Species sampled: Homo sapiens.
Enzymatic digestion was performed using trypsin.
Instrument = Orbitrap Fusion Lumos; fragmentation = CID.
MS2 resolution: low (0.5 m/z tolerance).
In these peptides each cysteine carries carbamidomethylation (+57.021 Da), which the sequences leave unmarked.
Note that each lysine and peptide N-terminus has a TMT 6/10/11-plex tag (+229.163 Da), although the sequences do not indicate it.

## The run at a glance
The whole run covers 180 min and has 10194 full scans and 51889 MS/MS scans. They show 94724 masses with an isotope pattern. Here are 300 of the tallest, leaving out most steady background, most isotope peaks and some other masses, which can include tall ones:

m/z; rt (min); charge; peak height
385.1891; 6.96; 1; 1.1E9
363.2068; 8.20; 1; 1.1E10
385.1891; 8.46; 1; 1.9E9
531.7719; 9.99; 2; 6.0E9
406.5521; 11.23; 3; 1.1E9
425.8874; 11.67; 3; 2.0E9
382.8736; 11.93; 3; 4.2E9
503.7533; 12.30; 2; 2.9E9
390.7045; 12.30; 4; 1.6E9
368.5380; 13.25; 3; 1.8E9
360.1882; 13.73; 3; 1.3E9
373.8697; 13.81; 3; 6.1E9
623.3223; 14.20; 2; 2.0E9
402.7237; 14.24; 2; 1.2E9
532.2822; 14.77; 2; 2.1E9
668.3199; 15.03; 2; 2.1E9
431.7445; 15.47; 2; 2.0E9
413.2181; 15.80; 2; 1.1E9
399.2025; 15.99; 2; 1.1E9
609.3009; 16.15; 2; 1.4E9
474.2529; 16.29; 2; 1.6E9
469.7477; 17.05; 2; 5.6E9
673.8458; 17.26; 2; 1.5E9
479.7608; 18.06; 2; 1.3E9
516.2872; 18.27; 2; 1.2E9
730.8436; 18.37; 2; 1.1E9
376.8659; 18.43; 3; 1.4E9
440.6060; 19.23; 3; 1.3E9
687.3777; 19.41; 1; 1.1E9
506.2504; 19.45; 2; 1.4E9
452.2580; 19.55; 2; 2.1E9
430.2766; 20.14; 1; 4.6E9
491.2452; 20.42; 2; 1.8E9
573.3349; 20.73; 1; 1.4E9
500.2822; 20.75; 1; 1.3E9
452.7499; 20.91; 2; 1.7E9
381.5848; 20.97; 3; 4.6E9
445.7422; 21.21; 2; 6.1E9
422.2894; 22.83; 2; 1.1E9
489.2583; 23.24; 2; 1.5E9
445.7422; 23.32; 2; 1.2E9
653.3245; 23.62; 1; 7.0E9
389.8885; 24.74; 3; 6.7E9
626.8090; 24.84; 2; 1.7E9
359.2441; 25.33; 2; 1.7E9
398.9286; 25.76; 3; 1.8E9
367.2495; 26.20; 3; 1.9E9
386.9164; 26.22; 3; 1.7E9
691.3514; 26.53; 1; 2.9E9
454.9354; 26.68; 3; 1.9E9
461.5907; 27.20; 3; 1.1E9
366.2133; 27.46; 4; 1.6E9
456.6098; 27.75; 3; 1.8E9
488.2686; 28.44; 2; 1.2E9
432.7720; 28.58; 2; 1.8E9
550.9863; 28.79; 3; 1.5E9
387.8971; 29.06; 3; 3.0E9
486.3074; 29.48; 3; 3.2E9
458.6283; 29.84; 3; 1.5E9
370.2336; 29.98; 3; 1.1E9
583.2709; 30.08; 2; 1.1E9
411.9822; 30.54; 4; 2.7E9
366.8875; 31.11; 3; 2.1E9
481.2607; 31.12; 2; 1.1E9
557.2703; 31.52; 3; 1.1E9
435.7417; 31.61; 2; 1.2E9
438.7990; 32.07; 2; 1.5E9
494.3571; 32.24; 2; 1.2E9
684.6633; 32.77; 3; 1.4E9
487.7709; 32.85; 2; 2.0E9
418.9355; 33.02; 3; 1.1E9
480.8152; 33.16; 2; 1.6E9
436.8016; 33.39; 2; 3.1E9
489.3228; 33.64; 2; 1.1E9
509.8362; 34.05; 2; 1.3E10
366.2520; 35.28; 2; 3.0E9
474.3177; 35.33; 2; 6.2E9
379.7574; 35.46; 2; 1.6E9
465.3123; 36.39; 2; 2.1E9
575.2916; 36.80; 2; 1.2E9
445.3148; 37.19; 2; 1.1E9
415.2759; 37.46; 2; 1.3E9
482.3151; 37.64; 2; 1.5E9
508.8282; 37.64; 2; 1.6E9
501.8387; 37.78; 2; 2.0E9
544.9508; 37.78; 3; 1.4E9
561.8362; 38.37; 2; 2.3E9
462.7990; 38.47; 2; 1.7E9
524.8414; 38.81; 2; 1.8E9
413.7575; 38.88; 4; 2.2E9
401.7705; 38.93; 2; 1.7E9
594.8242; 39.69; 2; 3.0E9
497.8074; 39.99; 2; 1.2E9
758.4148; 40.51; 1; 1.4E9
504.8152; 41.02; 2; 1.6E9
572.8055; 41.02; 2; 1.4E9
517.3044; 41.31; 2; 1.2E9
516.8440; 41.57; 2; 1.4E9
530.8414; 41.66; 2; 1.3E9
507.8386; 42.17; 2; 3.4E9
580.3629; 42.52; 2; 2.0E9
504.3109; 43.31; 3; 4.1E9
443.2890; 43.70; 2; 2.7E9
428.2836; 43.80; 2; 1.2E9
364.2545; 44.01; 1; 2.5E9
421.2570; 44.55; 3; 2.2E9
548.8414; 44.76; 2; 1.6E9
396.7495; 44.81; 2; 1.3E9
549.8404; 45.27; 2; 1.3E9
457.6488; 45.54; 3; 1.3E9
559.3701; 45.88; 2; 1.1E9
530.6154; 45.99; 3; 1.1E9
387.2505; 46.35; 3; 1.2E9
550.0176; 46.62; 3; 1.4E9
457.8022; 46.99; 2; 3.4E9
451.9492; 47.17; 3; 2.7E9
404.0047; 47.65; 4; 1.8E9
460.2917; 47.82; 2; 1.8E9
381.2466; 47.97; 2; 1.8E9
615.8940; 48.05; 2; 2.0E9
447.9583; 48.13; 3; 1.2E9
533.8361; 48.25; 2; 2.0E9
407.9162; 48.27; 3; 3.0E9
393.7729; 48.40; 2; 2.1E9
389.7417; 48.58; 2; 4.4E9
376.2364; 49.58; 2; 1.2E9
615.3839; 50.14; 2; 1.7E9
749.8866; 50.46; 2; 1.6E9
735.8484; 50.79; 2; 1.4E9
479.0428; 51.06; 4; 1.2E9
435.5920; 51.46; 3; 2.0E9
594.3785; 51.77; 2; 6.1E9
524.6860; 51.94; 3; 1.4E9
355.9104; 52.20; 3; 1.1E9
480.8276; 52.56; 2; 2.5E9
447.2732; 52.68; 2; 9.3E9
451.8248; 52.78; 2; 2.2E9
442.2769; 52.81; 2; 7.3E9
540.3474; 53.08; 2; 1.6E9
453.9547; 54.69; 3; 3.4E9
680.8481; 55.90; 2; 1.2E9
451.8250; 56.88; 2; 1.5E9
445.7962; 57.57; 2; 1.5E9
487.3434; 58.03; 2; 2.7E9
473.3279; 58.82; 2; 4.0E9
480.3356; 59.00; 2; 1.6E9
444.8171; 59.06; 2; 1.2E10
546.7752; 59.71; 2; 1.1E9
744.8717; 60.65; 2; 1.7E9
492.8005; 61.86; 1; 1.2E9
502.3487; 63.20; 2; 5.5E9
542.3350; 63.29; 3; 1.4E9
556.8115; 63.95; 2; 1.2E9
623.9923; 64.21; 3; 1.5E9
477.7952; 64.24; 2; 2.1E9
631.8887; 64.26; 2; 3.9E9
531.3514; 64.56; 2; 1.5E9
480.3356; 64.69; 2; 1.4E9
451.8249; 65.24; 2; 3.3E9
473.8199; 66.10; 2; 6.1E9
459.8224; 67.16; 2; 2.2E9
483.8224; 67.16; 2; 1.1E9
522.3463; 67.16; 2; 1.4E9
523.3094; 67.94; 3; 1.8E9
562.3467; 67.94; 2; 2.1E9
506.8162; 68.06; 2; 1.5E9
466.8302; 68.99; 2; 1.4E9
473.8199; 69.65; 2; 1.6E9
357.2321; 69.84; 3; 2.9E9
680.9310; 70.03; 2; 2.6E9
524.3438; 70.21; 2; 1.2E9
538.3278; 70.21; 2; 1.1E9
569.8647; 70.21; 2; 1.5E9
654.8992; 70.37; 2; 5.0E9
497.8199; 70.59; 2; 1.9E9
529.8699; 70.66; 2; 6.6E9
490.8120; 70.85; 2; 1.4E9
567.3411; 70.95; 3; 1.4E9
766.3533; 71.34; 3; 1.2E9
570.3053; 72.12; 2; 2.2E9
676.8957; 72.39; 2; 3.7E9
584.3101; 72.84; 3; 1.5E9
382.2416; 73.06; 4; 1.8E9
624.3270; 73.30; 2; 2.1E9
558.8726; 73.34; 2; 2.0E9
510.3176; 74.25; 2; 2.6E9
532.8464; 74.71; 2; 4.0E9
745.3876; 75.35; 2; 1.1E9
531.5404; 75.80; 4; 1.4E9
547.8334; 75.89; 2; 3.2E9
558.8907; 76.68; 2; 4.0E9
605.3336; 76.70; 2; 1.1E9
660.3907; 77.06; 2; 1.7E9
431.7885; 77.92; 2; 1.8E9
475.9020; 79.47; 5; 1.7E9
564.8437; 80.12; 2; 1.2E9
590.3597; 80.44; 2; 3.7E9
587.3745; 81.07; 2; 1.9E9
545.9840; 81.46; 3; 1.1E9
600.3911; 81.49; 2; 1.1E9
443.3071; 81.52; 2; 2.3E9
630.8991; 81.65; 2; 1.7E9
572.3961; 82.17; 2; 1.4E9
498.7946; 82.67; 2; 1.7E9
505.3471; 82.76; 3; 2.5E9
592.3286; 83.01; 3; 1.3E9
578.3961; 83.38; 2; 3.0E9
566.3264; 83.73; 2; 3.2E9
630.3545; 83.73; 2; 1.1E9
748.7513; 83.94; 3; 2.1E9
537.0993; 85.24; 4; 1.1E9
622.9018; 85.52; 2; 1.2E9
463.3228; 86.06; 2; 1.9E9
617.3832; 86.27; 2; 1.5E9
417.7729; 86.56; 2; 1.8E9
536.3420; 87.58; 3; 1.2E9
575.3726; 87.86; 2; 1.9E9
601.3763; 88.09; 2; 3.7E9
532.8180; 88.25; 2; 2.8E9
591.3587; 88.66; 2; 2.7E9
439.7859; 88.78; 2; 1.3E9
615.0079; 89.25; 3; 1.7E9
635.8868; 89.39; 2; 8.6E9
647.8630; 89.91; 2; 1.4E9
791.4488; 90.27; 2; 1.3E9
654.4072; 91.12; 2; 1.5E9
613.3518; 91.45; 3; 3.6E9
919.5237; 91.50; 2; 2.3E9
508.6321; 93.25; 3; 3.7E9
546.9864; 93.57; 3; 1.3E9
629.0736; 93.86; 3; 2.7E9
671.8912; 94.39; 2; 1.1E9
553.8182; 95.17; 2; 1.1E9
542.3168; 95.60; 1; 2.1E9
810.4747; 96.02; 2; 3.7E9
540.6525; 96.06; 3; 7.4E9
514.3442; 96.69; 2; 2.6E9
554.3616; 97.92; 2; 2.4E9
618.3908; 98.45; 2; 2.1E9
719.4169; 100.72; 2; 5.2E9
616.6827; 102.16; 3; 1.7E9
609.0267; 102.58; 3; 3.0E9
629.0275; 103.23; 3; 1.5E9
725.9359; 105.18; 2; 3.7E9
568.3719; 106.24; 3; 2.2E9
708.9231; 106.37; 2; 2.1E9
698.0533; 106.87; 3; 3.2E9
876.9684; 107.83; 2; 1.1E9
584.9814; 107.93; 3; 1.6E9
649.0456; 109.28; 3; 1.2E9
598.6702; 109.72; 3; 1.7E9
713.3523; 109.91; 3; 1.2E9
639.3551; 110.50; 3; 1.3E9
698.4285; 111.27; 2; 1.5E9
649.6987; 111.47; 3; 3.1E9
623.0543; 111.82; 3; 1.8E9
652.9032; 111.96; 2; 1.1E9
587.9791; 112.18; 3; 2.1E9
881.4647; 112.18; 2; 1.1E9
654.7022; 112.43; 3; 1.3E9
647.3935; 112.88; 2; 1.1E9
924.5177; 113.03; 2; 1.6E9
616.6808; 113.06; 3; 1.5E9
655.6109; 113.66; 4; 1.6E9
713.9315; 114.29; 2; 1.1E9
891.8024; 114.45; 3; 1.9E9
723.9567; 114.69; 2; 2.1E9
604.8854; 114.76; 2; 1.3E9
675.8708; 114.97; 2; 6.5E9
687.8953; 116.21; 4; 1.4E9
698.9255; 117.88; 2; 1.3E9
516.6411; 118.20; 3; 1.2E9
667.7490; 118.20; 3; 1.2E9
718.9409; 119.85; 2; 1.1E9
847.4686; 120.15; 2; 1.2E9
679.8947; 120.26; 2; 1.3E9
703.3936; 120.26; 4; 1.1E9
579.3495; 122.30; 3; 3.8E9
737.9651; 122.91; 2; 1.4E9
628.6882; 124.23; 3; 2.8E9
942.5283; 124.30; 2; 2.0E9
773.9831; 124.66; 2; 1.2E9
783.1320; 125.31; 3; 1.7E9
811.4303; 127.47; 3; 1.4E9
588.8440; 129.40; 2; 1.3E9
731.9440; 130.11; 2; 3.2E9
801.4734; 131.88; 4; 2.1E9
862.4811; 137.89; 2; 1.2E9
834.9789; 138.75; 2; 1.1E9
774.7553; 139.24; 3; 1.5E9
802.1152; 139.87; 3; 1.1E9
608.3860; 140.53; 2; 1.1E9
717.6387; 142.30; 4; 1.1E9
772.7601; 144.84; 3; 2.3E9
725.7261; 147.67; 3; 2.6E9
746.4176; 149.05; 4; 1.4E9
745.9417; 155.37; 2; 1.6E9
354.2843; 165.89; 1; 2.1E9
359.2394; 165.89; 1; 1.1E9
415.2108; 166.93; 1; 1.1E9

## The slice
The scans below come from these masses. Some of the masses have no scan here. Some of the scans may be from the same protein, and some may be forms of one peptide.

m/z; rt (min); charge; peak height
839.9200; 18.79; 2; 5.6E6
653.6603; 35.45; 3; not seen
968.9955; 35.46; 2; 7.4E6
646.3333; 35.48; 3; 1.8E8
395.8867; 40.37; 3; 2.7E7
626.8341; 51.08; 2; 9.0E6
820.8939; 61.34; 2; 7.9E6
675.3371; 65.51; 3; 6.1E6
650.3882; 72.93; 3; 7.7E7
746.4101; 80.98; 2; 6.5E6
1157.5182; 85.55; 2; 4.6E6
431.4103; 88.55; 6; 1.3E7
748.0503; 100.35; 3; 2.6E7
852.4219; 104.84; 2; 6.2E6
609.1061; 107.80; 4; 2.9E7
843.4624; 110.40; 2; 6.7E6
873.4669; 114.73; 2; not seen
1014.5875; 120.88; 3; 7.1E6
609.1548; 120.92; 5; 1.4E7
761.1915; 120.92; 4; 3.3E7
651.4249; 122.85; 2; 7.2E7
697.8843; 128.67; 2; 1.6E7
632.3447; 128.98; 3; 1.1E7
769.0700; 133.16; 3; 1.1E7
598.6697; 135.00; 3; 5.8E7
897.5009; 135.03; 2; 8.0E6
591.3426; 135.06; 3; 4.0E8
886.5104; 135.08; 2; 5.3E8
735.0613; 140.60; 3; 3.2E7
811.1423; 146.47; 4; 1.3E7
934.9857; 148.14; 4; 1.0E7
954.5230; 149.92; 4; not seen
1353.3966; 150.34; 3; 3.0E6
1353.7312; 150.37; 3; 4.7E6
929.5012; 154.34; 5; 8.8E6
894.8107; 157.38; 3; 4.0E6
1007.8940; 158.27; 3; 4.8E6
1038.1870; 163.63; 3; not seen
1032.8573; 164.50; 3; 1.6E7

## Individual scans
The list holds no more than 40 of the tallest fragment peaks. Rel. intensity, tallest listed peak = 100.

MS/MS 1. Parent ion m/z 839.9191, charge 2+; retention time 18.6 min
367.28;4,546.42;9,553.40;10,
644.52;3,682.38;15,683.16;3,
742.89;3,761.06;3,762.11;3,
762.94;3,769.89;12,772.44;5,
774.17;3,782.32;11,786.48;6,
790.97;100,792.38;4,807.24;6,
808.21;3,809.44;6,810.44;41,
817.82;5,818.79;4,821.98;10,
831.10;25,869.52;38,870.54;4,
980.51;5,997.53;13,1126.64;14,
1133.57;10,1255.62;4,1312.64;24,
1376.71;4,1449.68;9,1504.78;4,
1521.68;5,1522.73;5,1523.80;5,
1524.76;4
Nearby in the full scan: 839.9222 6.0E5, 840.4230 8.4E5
Assigned peaks:
y5	546.42
y7	772.44
y8	869.52
y9	997.53
y10	1126.64
y11	1255.62
y12	1312.64
b1	367.28
b3	553.40
b4	682.38
b5	810.44
b8	1133.57
b11	1376.71
b12	1504.78
y9-NH3	980.51
b5-H2O	792.38
a5	782.32
precursor-H2O 2+	831.10
y8 13C	870.54
Best hit: HGEEQPPETAAQR (0.99)
Source protein: ERO1-like protein alpha (ERO1A, Q96HE7)

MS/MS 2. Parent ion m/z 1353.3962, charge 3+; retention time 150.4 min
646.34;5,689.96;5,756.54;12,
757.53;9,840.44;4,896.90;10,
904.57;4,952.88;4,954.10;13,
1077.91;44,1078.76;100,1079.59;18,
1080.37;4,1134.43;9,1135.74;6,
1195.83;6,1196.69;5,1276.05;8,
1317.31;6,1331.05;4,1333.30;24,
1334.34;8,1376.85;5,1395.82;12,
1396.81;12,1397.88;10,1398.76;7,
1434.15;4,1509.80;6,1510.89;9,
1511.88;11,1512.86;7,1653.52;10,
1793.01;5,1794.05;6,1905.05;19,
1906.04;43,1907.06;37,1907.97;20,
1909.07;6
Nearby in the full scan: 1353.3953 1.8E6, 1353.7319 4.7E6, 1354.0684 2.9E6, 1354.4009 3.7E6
Assigned peaks:
y5	646.34
y20 2+	1077.91
y21 2+	1134.43
b5	756.54
b10	1195.83
b12	1395.82
b13	1510.89
b17	1905.05
b9-H2O	1078.76
b9-H2O 13C	1079.59
b10 13C	1196.69
b12 13C	1396.81
Best hit: SLVNIPADGVTVDPALLPPACLGALGDLSVEQPVQFR (0.60); else something else (0.40)
Source protein: Lipopolysaccharide-responsive and beige-like anchor protein (LRBA, P50851), if the peptide is right

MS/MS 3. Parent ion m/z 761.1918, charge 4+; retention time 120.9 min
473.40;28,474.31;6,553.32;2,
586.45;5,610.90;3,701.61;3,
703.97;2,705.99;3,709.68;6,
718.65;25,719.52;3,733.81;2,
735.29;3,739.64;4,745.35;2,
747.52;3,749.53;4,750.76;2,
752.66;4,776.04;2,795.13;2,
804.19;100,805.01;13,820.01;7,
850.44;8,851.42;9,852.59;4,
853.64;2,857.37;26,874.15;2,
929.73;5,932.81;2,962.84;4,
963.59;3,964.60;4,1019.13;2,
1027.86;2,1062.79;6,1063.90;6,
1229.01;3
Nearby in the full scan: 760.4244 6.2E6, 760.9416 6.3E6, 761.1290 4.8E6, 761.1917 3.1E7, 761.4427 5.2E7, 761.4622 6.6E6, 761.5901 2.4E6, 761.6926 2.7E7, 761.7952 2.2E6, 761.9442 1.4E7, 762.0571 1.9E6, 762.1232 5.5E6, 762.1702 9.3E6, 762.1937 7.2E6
Assigned peaks:
y2	473.40
y3	586.45
y4	701.61
y12 2+	718.65
b8 2+	610.90
b10 2+	703.97
b11 2+	739.64
b12 2+	804.19
b15 2+	929.73
b17 2+	1027.86
y2 13C	474.31
Best hit: KPPLAAALGEAEPPGPVDATDLPK (0.90)
Source protein: Cyclin-K (CCNK, O75909)

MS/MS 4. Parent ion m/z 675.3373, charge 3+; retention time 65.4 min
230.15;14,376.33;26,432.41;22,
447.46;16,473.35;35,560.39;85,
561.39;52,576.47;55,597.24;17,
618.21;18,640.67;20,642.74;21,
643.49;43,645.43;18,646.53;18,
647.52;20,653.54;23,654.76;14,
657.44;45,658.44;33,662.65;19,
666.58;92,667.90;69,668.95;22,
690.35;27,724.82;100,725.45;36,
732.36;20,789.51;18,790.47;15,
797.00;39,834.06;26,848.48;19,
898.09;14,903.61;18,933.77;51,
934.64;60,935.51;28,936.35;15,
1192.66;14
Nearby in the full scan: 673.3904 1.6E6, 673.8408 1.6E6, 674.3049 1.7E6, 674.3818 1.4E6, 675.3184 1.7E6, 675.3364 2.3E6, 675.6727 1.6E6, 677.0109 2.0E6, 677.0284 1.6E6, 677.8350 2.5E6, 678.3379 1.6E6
Assigned peaks:
y1	376.33
y2	447.46
y3	576.47
y6	903.61
y10 2+	732.36
y11 2+	797.00
b2	432.41
b4	690.35
b8 2+	618.21
b10 2+	724.82
b11 2+	789.51
Best hit: SDEECRDLVDEAK (0.99)
Source protein: Kelch-like protein 20 (KLHL20, Q9Y2M5)

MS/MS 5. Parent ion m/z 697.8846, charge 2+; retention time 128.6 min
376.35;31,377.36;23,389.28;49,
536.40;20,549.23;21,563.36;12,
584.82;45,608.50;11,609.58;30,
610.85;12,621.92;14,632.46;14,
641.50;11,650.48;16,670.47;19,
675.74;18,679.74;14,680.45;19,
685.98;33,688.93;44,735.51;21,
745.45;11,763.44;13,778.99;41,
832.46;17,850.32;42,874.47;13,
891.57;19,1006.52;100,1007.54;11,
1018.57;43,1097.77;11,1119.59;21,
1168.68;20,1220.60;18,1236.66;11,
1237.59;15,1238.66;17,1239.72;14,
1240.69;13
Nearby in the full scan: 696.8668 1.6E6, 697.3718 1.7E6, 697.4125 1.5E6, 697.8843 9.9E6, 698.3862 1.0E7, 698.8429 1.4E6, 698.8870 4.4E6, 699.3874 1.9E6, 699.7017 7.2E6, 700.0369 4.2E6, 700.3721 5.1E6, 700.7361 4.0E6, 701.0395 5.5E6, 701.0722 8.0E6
Assigned peaks:
y3	389.28
y6	745.45
y7	832.46
y8	1018.57
b2	563.36
b3	650.48
b4	763.44
b5	891.57
b6	1006.52
b7	1119.59
b8	1220.60
b5-NH3	874.47
a4	735.51
y5 or b3-H2O	632.46
precursor-H2O 2+	688.93
b6 13C	1007.54
Best hit: FWSLQDLTR (0.99)
Source protein: Ras-responsive element-binding protein 1 (RREB1, Q92766)

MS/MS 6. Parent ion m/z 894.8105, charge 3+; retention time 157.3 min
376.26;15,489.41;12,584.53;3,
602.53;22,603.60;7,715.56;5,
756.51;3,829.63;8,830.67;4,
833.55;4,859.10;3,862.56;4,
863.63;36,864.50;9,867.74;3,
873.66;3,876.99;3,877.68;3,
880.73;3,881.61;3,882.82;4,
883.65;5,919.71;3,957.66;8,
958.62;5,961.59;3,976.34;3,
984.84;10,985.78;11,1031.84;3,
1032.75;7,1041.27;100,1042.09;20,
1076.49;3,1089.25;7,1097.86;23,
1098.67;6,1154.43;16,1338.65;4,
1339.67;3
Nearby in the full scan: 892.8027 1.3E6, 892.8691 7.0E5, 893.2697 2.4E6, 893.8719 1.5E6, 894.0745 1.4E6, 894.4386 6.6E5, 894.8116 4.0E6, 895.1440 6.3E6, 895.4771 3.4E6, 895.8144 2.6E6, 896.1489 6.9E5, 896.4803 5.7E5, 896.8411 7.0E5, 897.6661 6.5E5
Assigned peaks:
y1	376.26
y2	489.41
y3	602.53
y4	715.56
y5	829.63
y6	957.66
b5	833.55
b6	961.59
b7	1076.49
b9	1338.65
b12 2+	863.63
b14 2+	984.84
b15 2+	1041.27
b16 2+	1097.86
b17 2+	1154.43
y3-H2O	584.53
y3 13C	603.60
y5 13C	830.67
y6 13C	958.62
b9 13C	1339.67
Best hit: VFEEVQDDFCNIQNILLK (0.99)
Source protein: Intron Large complex component GCFC2 (GCFC2, P16383)

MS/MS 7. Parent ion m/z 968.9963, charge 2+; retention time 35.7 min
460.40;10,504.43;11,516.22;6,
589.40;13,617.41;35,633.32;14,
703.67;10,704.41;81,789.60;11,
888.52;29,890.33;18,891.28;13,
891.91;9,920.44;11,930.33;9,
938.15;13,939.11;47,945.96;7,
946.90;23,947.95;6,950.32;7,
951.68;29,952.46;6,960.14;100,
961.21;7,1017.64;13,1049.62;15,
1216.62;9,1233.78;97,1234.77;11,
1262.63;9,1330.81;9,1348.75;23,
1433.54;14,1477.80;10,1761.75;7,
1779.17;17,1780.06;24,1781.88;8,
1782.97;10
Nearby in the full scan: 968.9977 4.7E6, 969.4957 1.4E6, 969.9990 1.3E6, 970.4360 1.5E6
Assigned peaks:
y2	504.43
y3	633.32
y4	789.60
y5	888.52
y6	1017.64
y8	1233.78
y8 2+	617.41
y9	1348.75
y10	1477.80
b2	460.40
b3	589.40
b4	704.41
b6	920.44
b7	1049.62
y8-NH3	1216.62
y9-H2O	1330.81
precursor-H2O 2+	960.14
y8 13C	1234.77
Best hit: TEEDSEEVREQK (0.99)
Source protein: Hsp90 co-chaperone Cdc37 (CDC37, Q16543)

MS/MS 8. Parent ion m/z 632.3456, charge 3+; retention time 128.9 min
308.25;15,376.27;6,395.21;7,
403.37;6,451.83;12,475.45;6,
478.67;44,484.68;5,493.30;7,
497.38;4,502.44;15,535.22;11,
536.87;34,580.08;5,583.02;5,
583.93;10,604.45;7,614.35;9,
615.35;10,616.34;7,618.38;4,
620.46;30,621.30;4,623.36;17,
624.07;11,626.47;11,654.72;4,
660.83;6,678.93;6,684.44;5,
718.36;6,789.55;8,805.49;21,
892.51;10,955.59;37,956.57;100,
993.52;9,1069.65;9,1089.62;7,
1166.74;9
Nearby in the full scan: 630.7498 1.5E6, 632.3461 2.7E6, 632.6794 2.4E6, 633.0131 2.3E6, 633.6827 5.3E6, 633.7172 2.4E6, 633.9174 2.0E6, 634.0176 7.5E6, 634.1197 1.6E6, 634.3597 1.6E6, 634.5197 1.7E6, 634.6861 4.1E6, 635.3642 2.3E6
Assigned peaks:
y6	805.49
y6 2+	403.37
y7	892.51
y8	993.52
y8 2+	497.38
b3	604.45
b4	718.36
b5	789.55
b6 2+	451.83
b7 2+	502.44
y9-NH3	1089.62
b7-H2O 2+	493.30
b8-H2O 2+	536.87
precursor-H2O 3+	626.47
Best hit: NFLNALTSPIEYQR (0.90)
Source protein: Triple functional domain protein (TRIO, O75962)

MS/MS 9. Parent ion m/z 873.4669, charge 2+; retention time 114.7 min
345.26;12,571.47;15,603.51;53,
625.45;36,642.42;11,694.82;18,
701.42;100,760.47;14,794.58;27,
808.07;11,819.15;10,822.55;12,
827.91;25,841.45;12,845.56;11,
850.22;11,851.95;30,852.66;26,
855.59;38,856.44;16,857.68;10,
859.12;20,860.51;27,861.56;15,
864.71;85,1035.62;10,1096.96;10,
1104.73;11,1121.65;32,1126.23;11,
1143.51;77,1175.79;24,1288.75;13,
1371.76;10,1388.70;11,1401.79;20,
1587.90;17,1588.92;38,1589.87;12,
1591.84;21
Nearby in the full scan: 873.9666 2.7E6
Assigned peaks:
y3	603.51
y7	1104.73
y8	1175.79
y9	1288.75
y10	1401.79
y10 2+	701.42
b1	345.26
b3	571.47
b4	642.42
b8	1143.51
b6-H2O	841.45
precursor-H2O 2+	864.71
Best hit: DIIACGFDINK, carrying a sodium ion in place of a proton (+21.982 Da) at an undetermined site (0.90)
Source protein: Tryptophan--tRNA ligase, cytoplasmic (WARS1, P23381)

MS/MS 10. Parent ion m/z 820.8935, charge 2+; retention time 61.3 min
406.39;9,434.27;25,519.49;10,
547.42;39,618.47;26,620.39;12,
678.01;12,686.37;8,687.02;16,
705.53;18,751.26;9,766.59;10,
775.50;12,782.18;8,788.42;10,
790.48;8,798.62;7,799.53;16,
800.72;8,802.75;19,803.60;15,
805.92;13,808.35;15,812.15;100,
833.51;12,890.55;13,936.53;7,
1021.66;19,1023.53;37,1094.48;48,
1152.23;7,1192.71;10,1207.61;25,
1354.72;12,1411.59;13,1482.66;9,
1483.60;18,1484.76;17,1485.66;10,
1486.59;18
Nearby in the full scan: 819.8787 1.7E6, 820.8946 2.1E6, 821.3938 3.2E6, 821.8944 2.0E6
Assigned peaks:
y6	620.39
y7	751.26
y8	808.35
y9	936.53
y10	1023.53
y11	1094.48
y12	1207.61
y13	1354.72
y13 2+	678.01
b2	434.27
b3	547.42
b4	618.47
b5	705.53
b6	833.51
b7	890.55
b8	1021.66
b10	1192.71
a2	406.39
a3	519.49
precursor-H2O 2+	812.15
Best hit: GFIASQGMGNGCGR (0.99)
Source protein: TRIO and F-actin-binding protein (TRIOBP, Q9H2D6)

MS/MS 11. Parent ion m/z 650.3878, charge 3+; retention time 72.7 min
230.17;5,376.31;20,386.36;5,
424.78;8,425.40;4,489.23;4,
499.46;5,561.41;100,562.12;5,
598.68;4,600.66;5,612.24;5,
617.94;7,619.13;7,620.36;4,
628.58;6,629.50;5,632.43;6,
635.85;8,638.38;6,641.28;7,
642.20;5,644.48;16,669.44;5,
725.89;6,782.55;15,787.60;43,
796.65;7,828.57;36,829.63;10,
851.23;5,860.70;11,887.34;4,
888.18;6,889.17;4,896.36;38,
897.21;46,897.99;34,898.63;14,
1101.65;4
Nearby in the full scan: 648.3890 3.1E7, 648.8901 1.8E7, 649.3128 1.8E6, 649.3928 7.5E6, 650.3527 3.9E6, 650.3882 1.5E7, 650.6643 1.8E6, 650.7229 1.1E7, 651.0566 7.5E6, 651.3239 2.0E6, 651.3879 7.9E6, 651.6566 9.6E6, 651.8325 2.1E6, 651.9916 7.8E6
Assigned peaks:
y1	376.31
y3 2+	424.78
y6 2+	561.41
y8 2+	669.44
y9 2+	725.89
y10 2+	782.55
b2	386.36
b3	499.46
b4	612.24
b6	828.57
b9	1101.65
b11 2+	787.60
precursor-H2O 3+	644.48
b6 13C	829.63
Best hit: GVLLTDGSEKDK (0.99)
Source protein: SWI/SNF-related matrix-associated actin-dependent regulator of chromatin subfamily A member 4 (SMARCA4, P51532)

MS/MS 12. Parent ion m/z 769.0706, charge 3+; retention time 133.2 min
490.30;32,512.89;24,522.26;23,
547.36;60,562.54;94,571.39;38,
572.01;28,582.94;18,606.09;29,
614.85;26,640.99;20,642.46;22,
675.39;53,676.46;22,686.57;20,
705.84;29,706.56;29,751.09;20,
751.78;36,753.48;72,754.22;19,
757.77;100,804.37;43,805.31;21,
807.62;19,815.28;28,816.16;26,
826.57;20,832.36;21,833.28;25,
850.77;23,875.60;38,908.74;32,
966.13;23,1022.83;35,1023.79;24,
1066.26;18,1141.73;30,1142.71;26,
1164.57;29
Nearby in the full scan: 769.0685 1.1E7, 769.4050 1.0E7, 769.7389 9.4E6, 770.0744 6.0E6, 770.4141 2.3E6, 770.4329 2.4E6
Assigned peaks:
y4	490.30
y5	547.36
y6	675.39
y7	804.37
y10	1164.57
y10 2+	582.94
y15 2+	832.36
b4	642.46
b6	826.57
b9	1141.73
b9 2+	571.39
b10 2+	614.85
b12 2+	751.78
b15 2+	908.74
b17 2+	1022.83
b18 2+	1066.26
b9-H2O 2+	562.54
b10-H2O 2+	606.09
y6 13C	676.46
y7 13C	805.31
b9 13C	1142.71
Best hit: TVLVALDTVSCLEQGNNSR (0.90)
Source protein: Chromosome-associated kinesin KIF4A (KIF4A, O95239) (or a close relative)

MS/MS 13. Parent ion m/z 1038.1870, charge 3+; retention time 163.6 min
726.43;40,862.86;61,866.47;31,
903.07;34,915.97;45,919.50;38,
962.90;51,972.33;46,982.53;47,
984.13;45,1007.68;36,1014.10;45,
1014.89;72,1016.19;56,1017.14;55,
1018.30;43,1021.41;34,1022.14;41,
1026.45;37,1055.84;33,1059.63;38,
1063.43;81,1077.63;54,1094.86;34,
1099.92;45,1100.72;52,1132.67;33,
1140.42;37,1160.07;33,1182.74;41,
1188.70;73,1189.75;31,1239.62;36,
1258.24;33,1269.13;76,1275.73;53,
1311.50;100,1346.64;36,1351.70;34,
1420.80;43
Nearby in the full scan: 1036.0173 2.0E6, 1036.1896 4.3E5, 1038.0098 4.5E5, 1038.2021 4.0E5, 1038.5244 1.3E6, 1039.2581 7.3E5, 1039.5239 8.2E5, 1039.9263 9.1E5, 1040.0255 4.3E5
Assigned peaks:
y11	1188.70
y12	1275.73
b8	1140.42
b13 2+	862.86
b14 2+	919.50
b15 2+	962.90
y11 13C	1189.75
Best hit: M(ox)EDTDFVGWALDVLSPNLISTSMLGR (0.60); else something else (0.40)
Source protein: Ribonuclease H2 subunit A (RNASEH2A, O75792), if the peptide is right

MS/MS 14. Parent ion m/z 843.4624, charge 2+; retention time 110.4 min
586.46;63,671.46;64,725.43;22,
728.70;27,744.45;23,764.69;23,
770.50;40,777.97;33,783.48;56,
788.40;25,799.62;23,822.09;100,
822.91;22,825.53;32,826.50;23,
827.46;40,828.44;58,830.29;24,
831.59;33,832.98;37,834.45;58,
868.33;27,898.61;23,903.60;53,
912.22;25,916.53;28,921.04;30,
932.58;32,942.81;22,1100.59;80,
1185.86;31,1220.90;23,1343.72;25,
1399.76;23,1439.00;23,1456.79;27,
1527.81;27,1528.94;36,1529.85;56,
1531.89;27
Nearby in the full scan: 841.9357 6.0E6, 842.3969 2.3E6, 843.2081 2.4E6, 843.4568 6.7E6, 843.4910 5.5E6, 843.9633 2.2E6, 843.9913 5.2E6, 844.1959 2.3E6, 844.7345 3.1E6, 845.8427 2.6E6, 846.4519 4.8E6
Assigned peaks:
y7	788.40
y9	916.53
y11	1100.59
y13	1343.72
b3	586.46
b5	770.50
b7	898.61
b11-H2O	1220.90
a4	671.46
precursor-H2O 2+	834.45
Best hit: LQDLAAGPVGSLCR (0.90)
Source protein: Protein NCBP2AS2 (NCBP2AS2, Q69YL0)

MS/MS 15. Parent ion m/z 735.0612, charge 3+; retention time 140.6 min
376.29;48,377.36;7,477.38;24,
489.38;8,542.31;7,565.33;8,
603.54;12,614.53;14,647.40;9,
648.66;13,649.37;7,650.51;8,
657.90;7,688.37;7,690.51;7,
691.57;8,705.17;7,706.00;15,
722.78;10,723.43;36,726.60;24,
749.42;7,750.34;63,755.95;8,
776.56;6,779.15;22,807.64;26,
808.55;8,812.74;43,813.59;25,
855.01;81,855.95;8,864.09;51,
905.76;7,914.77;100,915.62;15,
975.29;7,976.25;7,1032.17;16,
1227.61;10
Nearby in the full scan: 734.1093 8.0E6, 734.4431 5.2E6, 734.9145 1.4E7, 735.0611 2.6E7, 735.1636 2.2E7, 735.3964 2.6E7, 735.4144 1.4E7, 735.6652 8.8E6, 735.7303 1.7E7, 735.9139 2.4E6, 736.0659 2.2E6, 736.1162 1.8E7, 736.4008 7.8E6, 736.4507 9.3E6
Assigned peaks:
y1	376.29
y2	477.38
y4	647.40
y5	776.56
b8	1227.61
b8 2+	614.53
b9 2+	657.90
b11 2+	779.15
b12 2+	807.64
b13 2+	864.09
b14 2+	914.77
b13-H2O 2+	855.01
Best hit: FEFETNMVSLEGLTK (0.90)
Source protein: Triple functional domain protein (TRIO, O75962)

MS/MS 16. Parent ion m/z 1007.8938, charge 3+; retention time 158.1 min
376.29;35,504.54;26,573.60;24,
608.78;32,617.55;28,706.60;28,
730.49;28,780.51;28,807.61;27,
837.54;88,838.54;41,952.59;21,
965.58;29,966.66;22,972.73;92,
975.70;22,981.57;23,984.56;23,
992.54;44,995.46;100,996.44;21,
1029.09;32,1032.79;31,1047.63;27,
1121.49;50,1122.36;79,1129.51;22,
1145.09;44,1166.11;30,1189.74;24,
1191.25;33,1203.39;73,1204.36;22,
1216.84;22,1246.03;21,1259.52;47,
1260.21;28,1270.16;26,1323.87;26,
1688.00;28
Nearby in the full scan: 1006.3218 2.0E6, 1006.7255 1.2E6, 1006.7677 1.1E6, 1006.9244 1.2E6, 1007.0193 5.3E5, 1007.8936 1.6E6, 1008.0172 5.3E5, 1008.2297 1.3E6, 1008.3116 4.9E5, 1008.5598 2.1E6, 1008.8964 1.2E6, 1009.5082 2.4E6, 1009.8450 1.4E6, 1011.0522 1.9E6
Assigned peaks:
y1	376.29
y2	504.54
y3	617.55
y4	780.51
y5	837.54
y6	965.58
y15 2+	995.46
b4	706.60
b5	807.61
b8	1032.79
b9 2+	573.60
b10	1216.84
b16 2+	972.73
b17 2+	1029.09
b19 2+	1121.49
b20 2+	1203.39
b21 2+	1259.52
b22 2+	1323.87
y8-H2O	1189.74
y5 13C	838.54
y6 13C	966.66
Best hit: MFVVTGPALAEIDLQELQGYLQK (0.99)
Source protein: Anaphase-promoting complex subunit 2 (ANAPC2, Q9UJX6)

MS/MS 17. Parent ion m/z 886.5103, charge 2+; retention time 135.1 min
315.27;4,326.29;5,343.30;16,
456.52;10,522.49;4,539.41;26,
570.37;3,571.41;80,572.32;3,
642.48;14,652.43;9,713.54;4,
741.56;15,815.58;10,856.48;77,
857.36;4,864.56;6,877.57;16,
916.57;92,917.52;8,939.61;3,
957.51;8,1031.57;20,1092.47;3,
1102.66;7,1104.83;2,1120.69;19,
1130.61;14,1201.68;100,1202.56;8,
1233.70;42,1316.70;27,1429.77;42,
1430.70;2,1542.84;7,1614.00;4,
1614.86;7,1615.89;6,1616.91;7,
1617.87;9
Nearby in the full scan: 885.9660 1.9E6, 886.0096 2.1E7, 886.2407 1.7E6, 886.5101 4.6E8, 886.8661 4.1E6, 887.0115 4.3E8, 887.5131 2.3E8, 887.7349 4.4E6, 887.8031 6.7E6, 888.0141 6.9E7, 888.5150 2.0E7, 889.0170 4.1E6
Assigned peaks:
y5	539.41
y6	652.43
y7	815.58
y8	916.57
y9	1031.57
y10	1130.61
y11	1201.68
y12	1316.70
y13	1429.77
b2	456.52
b3	571.41
b4	642.48
b5	741.56
b6	856.48
b7	957.51
b8	1120.69
b9	1233.70
y3-NH3	326.29
b7-H2O	939.61
b8-H2O	1102.66
a1	315.27
a5	713.54
b1 or y3	343.30
precursor-H2O 2+	877.57
b3 13C	572.32
b6 13C	857.36
y8 13C	917.52
y11 13C	1202.56
y13 13C	1430.70
Best hit: LLDAVDTYIPVPAR (0.99)
Source protein: Elongation factor Tu, mitochondrial (TUFM, P49411)

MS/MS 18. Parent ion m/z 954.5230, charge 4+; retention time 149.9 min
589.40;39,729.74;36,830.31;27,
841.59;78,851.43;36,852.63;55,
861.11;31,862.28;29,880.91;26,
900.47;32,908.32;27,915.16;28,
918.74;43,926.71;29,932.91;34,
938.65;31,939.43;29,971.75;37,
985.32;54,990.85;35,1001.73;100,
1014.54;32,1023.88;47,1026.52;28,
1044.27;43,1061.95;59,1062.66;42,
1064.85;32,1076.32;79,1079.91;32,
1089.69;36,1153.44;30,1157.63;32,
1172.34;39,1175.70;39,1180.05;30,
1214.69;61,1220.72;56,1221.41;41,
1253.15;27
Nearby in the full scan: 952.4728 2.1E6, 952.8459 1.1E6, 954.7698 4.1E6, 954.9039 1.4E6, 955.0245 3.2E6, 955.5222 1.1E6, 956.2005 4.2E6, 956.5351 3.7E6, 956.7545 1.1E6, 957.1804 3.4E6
Assigned peaks:
y7	1062.66
y8	1175.70
y17 3+	729.74
y24 3+	1044.27
b3	589.40
b15 2+	1001.73
b20 3+	880.91
b21 3+	918.74
b23 3+	990.85
b24 3+	1023.88
Best hit: MIDPVKEEASAATAEFLQLHLESVEELK (0.90)
Source protein: Syntaxin-17 (STX17, P56962)

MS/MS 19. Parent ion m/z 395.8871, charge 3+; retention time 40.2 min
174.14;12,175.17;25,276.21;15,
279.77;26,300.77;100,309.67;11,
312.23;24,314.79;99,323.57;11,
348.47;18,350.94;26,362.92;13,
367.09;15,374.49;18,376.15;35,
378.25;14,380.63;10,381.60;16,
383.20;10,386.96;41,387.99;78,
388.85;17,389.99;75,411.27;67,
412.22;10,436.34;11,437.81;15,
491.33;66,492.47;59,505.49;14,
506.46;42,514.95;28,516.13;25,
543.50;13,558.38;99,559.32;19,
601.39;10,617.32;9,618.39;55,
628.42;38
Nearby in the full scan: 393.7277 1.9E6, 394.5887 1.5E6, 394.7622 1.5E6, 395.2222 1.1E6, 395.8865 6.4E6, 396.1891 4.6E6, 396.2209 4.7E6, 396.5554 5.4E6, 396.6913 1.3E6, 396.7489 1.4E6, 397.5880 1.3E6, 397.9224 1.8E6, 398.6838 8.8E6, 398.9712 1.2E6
Assigned peaks:
y1	175.17
y2	312.23
y3	411.27
y4	558.38
y4 2+	279.77
y5 2+	348.47
b2	491.33
b3	628.42
b3 2+	314.79
b5 2+	437.81
b6 2+	506.46
precursor-H2O 3+	389.99
y3 13C	412.22
y4 13C	559.32
Best hit: NFHFVHR (0.99)
Source protein: Delta-1-pyrroline-5-carboxylate dehydrogenase, mitochondrial (ALDH4A1, P30038)

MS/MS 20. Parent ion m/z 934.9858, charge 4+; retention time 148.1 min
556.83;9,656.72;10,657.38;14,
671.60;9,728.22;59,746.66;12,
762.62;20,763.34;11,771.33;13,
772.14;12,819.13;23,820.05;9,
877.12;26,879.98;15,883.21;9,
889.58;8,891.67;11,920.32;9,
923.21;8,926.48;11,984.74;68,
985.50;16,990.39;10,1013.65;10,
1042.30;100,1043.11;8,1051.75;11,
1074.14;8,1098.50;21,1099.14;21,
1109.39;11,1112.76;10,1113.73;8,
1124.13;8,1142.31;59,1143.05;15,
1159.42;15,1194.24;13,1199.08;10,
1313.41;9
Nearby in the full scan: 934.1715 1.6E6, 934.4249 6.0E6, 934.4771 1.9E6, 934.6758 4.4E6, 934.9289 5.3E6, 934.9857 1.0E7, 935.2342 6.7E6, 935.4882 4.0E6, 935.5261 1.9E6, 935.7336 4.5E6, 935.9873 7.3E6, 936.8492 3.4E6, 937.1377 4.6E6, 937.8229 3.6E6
Assigned peaks:
y16 2+	984.74
y17 2+	1042.30
y19 2+	1142.31
y20 2+	1199.08
y22 2+	1313.41
b7	1013.65
b8	1112.76
b11 2+	728.22
y4-H2O	657.38
b8 13C	1113.73
Best hit: VLELDTLVDNLSIDPSSGDIWVGCHPNGQK (0.90)
Source protein: Serum paraoxonase/arylesterase 2 (PON2, Q15165)

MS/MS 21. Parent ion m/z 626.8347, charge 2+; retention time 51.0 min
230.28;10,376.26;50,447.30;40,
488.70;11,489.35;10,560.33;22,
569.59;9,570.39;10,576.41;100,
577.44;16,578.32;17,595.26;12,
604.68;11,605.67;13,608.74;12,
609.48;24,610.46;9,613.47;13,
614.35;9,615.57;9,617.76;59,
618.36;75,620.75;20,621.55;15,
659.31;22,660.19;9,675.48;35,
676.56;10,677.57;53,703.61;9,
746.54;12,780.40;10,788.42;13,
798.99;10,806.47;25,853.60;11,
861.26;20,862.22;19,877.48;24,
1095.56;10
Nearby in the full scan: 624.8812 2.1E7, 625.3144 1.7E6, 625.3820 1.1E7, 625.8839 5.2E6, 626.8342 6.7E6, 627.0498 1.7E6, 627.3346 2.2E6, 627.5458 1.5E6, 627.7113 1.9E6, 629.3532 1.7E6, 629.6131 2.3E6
Assigned peaks: no ion series assigned
Best hit: not identified

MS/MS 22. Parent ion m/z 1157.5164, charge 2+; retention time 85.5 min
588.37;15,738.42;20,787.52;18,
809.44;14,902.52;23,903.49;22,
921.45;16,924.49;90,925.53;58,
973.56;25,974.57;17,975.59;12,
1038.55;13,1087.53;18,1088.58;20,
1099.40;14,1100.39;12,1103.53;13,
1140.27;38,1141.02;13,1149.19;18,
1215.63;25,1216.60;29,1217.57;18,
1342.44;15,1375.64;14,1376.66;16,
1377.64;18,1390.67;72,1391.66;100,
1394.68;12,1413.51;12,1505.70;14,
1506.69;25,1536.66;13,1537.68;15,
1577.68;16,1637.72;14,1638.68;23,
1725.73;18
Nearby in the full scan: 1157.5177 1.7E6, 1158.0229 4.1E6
Assigned peaks:
y7	921.45
y11	1390.67
y12	1505.70
b4	738.42
b5	809.44
b6	924.49
b7	1038.55
b10-H2O	1375.64
b10-NH3	1376.66
b6 13C	925.53
Best hit: YSEEAN(deam)NLIEECEQAER (0.60); else something else (0.40)
Source protein: ERO1-like protein alpha (ERO1A, Q96HE7), if the peptide is right

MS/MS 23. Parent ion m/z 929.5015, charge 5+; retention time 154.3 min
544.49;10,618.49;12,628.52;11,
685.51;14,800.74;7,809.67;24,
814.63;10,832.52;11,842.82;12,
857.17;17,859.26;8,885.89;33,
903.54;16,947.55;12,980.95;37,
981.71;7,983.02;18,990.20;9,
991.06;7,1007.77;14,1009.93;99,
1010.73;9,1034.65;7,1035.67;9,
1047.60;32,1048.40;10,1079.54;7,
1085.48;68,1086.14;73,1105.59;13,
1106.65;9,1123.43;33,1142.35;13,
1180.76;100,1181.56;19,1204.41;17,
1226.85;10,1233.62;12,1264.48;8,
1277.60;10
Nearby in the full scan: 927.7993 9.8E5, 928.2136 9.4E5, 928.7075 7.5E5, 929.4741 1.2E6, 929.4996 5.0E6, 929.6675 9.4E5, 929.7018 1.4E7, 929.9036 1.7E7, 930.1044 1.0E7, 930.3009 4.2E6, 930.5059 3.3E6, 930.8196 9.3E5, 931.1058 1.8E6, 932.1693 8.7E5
Assigned peaks:
y3	618.49
y8	1233.62
y13 2+	859.26
y15 2+	990.20
y21 3+	980.95
y22 3+	1009.93
y23 3+	1047.60
y24 3+	1085.48
y25 3+	1123.43
y26 3+	1142.35
y27 3+	1180.76
y28 3+	1204.41
b4	628.52
b5	685.51
b6	832.52
b7	947.55
b8	1034.65
b9	1105.59
b11	1277.60
b14 2+	809.67
b18-H2O 2+	1007.77
b9 13C	1106.65
Best hit: VVAEGFDSAN(deam)GINISPDDKYIYVADILAHEIHVLEK (0.70); else VVAEGFDSANGIN(deam)ISPDDKYIYVADILAHEIHVLEK (0.05); else something else (0.25)
Positional isomers that this scan does not fully resolve.
Source protein: Serum paraoxonase/arylesterase 2 (PON2, Q15165), if the peptide is right

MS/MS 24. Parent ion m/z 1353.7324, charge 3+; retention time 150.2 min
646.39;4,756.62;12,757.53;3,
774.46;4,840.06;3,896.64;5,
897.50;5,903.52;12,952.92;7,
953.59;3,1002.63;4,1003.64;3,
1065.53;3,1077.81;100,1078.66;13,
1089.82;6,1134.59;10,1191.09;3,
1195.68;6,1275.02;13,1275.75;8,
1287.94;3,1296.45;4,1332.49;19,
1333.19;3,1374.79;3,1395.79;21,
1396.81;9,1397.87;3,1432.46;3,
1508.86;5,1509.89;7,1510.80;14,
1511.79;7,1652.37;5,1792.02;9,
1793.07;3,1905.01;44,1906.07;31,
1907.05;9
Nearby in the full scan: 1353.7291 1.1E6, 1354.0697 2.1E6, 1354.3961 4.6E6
Assigned peaks:
y5	646.39
y6	774.46
y7	903.52
y8	1002.63
y12	1374.79
y20 2+	1077.81
y21 2+	1134.59
y24 2+	1275.02
y25 2+	1332.49
y27 2+	1432.46
b5	756.62
b10	1195.68
b12	1395.79
b13	1510.80
b15 2+	840.06
b16	1792.02
b17	1905.01
b5 13C	757.53
b12 13C	1396.81
b13 13C	1511.79
b16 13C	1793.07
b17 13C	1906.07
Best hit: SLVNIPADGVTVDPALLPPACLGALGDLSVEQPVQFR selected as M+1 (0.90)
Source protein: Lipopolysaccharide-responsive and beige-like anchor protein (LRBA, P50851)

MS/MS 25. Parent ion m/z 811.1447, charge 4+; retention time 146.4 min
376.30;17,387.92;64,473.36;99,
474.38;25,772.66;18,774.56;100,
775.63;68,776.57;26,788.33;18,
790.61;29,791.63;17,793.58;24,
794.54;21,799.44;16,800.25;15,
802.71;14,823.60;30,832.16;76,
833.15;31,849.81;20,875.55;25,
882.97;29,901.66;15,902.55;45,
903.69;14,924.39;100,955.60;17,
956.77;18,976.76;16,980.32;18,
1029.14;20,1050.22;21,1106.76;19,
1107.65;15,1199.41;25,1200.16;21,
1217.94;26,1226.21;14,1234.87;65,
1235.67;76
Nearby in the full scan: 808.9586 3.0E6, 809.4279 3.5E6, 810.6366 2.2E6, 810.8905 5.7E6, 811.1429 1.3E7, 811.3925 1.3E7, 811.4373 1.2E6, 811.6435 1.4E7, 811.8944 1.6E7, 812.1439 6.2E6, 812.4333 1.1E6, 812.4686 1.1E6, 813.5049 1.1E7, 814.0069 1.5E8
Assigned peaks:
y1	376.30
y2	473.36
y5	774.56
y5 2+	387.92
y7	902.55
y13 2+	790.61
b13 2+	832.16
b14 2+	875.55
b16 2+	976.76
b17 2+	1050.22
b18 2+	1106.76
b20 2+	1199.41
b21 2+	1234.87
y2 13C	474.38
y7 13C	903.69
Best hit: ACDGGYTSSCFNLSAMFLQGAPGFPK (0.60); else something else (0.40)
Source protein: Cytochrome c oxidase assembly factor 7 (COA7, Q96BR5), if the peptide is right

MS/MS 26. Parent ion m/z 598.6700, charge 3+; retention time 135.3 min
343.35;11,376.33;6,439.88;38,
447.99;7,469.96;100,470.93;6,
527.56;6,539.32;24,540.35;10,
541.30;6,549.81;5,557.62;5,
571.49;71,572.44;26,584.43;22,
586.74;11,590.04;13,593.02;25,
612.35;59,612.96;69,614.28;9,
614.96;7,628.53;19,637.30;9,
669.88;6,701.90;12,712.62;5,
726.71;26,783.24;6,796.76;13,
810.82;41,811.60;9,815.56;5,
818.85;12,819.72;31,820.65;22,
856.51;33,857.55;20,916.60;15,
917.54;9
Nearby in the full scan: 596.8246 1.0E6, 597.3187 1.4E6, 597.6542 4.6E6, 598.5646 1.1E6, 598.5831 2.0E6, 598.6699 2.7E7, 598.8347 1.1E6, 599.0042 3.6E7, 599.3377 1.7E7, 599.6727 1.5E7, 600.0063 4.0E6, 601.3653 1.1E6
Against scan 17, this peptide measures about 21.98 Da heavier. Recurring here: that scan's b3, y5, y7 and y8.
Assigned peaks:
y5	539.32
y7	815.56
y8	916.60
y9 2+	527.56
y11 2+	612.35
y12 2+	669.88
b3	571.49
b6 2+	439.88
b9 2+	628.53
b13 2+	810.82
b1 or y3	343.35
b11 2+ or y13 2+	726.71
precursor-H2O 3+	593.02
y5 13C	540.35
b3 13C	572.44
y8 13C	917.54
Best hit: LLDAVDTYIPVPAR with a sodium ion in place of a proton (+21.982 Da); the site is not settled (0.90)
Source protein: Elongation factor Tu, mitochondrial (TUFM, P49411)

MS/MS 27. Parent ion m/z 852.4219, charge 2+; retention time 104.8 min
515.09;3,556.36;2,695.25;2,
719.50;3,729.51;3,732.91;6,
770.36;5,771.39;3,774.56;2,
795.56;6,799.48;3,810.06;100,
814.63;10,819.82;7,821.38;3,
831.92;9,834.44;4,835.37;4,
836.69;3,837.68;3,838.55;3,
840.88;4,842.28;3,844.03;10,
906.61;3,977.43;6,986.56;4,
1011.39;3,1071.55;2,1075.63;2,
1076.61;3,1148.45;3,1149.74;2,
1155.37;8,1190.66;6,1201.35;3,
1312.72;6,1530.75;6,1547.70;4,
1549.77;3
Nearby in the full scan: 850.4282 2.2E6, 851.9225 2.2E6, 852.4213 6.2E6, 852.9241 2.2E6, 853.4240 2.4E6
Assigned peaks:
y4	515.09
y7	799.48
y9	1148.45
b2	556.36
b6	1075.63
Best hit: YYYWAVNPQDR (0.90)
Source protein: Lipopolysaccharide-responsive and beige-like anchor protein (LRBA, P50851)

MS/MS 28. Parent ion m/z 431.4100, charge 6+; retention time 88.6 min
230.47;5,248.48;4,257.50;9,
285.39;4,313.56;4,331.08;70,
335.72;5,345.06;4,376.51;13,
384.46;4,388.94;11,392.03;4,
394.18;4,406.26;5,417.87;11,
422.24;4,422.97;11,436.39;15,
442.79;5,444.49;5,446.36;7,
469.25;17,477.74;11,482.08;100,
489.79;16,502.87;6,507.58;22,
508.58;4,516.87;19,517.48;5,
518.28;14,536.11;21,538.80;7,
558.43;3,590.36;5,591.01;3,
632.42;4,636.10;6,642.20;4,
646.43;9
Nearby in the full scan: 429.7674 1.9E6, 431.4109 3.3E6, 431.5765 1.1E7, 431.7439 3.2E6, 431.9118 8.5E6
Assigned peaks: no ion series assigned
Best hit: unidentified

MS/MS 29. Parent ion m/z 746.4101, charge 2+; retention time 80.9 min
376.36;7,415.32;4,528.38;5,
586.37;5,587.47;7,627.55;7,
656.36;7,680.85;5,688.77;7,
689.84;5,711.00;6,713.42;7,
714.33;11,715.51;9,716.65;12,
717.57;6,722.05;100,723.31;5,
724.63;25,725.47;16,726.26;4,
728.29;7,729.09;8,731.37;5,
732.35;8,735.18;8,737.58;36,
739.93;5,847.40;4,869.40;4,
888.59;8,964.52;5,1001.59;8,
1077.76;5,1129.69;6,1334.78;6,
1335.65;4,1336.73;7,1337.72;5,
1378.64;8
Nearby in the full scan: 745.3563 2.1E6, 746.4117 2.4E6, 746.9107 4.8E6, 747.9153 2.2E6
Assigned peaks:
y8	964.52
y9	1077.76
b2	415.32
b3	528.38
b4	656.36
b6	888.59
b7	1001.59
b8	1129.69
y5-H2O	586.37
y5-NH3	587.47
precursor-H2O 2+	737.58
Best hit: GQLQTMLQTSR (0.99)
Source protein: Centrobin (CNTROB, Q8N137)

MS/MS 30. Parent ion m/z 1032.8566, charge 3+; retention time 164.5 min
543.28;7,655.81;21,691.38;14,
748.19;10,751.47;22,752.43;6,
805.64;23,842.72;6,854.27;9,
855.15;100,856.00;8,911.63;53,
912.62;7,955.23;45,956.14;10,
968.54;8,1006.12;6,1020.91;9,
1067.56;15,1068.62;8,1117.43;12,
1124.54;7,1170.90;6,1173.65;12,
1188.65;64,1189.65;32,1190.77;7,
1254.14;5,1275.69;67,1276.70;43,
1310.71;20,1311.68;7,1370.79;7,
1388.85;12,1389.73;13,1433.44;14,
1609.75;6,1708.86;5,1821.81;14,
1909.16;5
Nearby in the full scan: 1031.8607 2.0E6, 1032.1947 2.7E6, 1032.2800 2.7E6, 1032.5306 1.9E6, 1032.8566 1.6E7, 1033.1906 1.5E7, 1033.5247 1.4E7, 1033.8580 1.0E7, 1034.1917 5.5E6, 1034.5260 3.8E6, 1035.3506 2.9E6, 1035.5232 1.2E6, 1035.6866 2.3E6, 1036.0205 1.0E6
Assigned peaks:
y7	751.47
y11	1188.65
y12	1275.69
y13	1388.85
b6	968.54
b7	1067.56
b8	1124.54
b9	1310.71
b9 2+	655.81
b10 2+	691.38
b11 2+	748.19
b12	1609.75
b12 2+	805.64
b13	1708.86
b13 2+	855.15
b14 2+	911.63
b15	1909.16
b15 2+	955.23
b18 2+	1117.43
b19 2+	1173.65
b24 2+	1433.44
y13-H2O	1370.79
y7 13C	752.43
b7 13C	1068.62
y11 13C	1189.65
y12 13C	1276.70
b9 13C	1311.68
Best hit: MEDTDFVGWALDVLSPNLISTSMLGR (0.90)
Source protein: Ribonuclease H2 subunit A (RNASEH2A, O75792)

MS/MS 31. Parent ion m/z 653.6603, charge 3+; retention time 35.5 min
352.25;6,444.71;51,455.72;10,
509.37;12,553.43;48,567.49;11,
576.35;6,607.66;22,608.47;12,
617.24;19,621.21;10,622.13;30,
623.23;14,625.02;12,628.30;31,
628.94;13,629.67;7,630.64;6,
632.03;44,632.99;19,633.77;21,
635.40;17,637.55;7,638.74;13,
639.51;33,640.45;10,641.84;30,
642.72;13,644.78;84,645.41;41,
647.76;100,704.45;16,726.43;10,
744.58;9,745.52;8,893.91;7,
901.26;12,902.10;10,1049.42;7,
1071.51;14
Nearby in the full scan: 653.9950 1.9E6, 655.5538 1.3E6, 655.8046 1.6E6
Assigned peaks:
y5 2+	444.71
y6 2+	509.37
y8 2+	628.30
b4	704.45
b7	1071.51
precursor-H2O 3+	647.76
Best hit: TEEDSEEVREQK, carrying a sodium ion in place of a proton (+21.982 Da) at an undetermined site (0.30); else something else (0.70)
Source protein: Hsp90 co-chaperone Cdc37 (CDC37, Q16543), if the peptide is right

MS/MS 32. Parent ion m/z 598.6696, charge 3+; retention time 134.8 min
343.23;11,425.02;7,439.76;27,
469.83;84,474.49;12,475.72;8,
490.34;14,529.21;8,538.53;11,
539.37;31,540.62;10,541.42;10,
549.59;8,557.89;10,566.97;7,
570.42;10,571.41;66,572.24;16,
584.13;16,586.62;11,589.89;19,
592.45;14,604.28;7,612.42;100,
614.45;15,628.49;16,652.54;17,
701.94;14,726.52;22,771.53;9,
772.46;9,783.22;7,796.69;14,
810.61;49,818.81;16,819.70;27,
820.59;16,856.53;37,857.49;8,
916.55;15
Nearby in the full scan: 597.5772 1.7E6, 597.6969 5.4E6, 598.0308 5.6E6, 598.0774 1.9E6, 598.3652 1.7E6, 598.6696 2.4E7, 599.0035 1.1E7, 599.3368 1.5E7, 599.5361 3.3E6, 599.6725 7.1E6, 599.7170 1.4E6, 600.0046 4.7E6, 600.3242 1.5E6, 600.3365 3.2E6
Assigned peaks:
y3	343.23
y5	539.37
y6	652.54
y8	916.55
y11 2+	612.42
b3	571.41
b7 2+	490.34
b9 2+	628.49
b13 2+	810.61
a4	614.45
y13 2+ or b11 2+	726.52
b3 13C	572.24
Best hit: LLDAVDTYIPVPAR + a sodium ion in place of a proton (+21.982 Da) (site open) (0.40); else something else (0.60)
Source protein: Elongation factor Tu, mitochondrial (TUFM, P49411), if the peptide is right

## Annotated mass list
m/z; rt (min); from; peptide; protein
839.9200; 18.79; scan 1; HGEEQPPETAAQR; ERO1A
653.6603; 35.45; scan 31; TEEDSEEVREQK with a sodium ion in place of a proton (+21.982 Da); the site is not settled (only a guess); CDC37, if the peptide is right
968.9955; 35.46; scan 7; TEEDSEEVREQK; CDC37
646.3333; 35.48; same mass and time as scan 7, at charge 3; TEEDSEEVREQK; CDC37
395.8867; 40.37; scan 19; NFHFVHR; ALDH4A1
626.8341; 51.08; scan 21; no label; -
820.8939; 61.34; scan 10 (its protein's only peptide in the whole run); GFIASQGMGNGCGR; TRIOBP (rests on one peptide)
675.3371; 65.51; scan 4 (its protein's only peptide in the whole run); SDEECRDLVDEAK; KLHL20 (rests on one peptide)
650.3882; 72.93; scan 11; GVLLTDGSEKDK; SMARCA4
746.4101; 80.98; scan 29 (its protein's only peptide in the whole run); GQLQTMLQTSR; CNTROB (rests on one peptide)
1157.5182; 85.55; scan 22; YSEEAN(deam)NLIEECEQAER (uncertain); ERO1A, if the peptide is right
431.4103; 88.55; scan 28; no label; -
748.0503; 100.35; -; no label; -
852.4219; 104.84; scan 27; YYYWAVNPQDR; LRBA
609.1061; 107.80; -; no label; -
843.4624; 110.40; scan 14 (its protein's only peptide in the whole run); LQDLAAGPVGSLCR; NCBP2AS2 (rests on one peptide)
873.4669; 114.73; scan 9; DIIACGFDINK with a sodium ion in place of a proton (+21.982 Da) (unlocalised); WARS1
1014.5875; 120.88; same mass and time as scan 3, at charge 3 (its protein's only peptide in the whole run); KPPLAAALGEAEPPGPVDATDLPK; CCNK (rests on one peptide)
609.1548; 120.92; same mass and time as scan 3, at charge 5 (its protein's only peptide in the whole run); KPPLAAALGEAEPPGPVDATDLPK; CCNK (rests on one peptide)
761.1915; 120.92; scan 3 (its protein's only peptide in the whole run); KPPLAAALGEAEPPGPVDATDLPK; CCNK (rests on one peptide)
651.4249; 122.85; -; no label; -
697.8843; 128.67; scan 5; FWSLQDLTR; RREB1
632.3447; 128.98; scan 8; NFLNALTSPIEYQR; TRIO
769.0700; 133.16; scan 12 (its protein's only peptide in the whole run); TVLVALDTVSCLEQGNNSR; KIF4A (or a close relative) (rests on one peptide)
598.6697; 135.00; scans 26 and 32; LLDAVDTYIPVPAR with a sodium ion in place of a proton (+21.982 Da); the site is not settled; TUFM
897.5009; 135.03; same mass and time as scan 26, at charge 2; LLDAVDTYIPVPAR with a sodium ion in place of a proton (+21.982 Da) (unlocalised); TUFM
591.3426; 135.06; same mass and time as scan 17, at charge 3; LLDAVDTYIPVPAR; TUFM
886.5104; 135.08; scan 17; LLDAVDTYIPVPAR; TUFM
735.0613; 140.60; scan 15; FEFETNMVSLEGLTK; TRIO
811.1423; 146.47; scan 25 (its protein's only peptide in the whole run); ACDGGYTSSCFNLSAMFLQGAPGFPK (uncertain); COA7, if the peptide is right (rests on one peptide)
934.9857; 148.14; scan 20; VLELDTLVDNLSIDPSSGDIWVGCHPNGQK; PON2
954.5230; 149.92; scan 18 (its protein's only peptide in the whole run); MIDPVKEEASAATAEFLQLHLESVEELK; STX17 (rests on one peptide)
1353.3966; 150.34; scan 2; SLVNIPADGVTVDPALLPPACLGALGDLSVEQPVQFR (uncertain); LRBA, if the peptide is right
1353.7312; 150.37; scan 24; SLVNIPADGVTVDPALLPPACLGALGDLSVEQPVQFR selected as M+1; LRBA
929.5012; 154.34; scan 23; VVAEGFDSAN(deam)GINISPDDKYIYVADILAHEIHVLEK (uncertain); PON2, if the peptide is right
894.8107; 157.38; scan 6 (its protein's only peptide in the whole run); VFEEVQDDFCNIQNILLK; GCFC2 (rests on one peptide)
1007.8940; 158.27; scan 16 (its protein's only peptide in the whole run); MFVVTGPALAEIDLQELQGYLQK; ANAPC2 (rests on one peptide)
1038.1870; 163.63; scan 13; M(ox)EDTDFVGWALDVLSPNLISTSMLGR (uncertain); RNASEH2A, if the peptide is right
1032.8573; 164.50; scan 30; MEDTDFVGWALDVLSPNLISTSMLGR; RNASEH2A

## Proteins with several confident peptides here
- Scans 8 and 15: 2 peptides of Triple functional domain protein (TRIO, O75962). These scans cover residues 177-191 and 2275-2288 of its 3097 residues.
- Scans 24 and 27: 2 peptides of Lipopolysaccharide-responsive and beige-like anchor protein (LRBA, P50851). These scans cover residues 623-633 and 1684-1720 of its 2863 residues. Scan 2 may belong here too.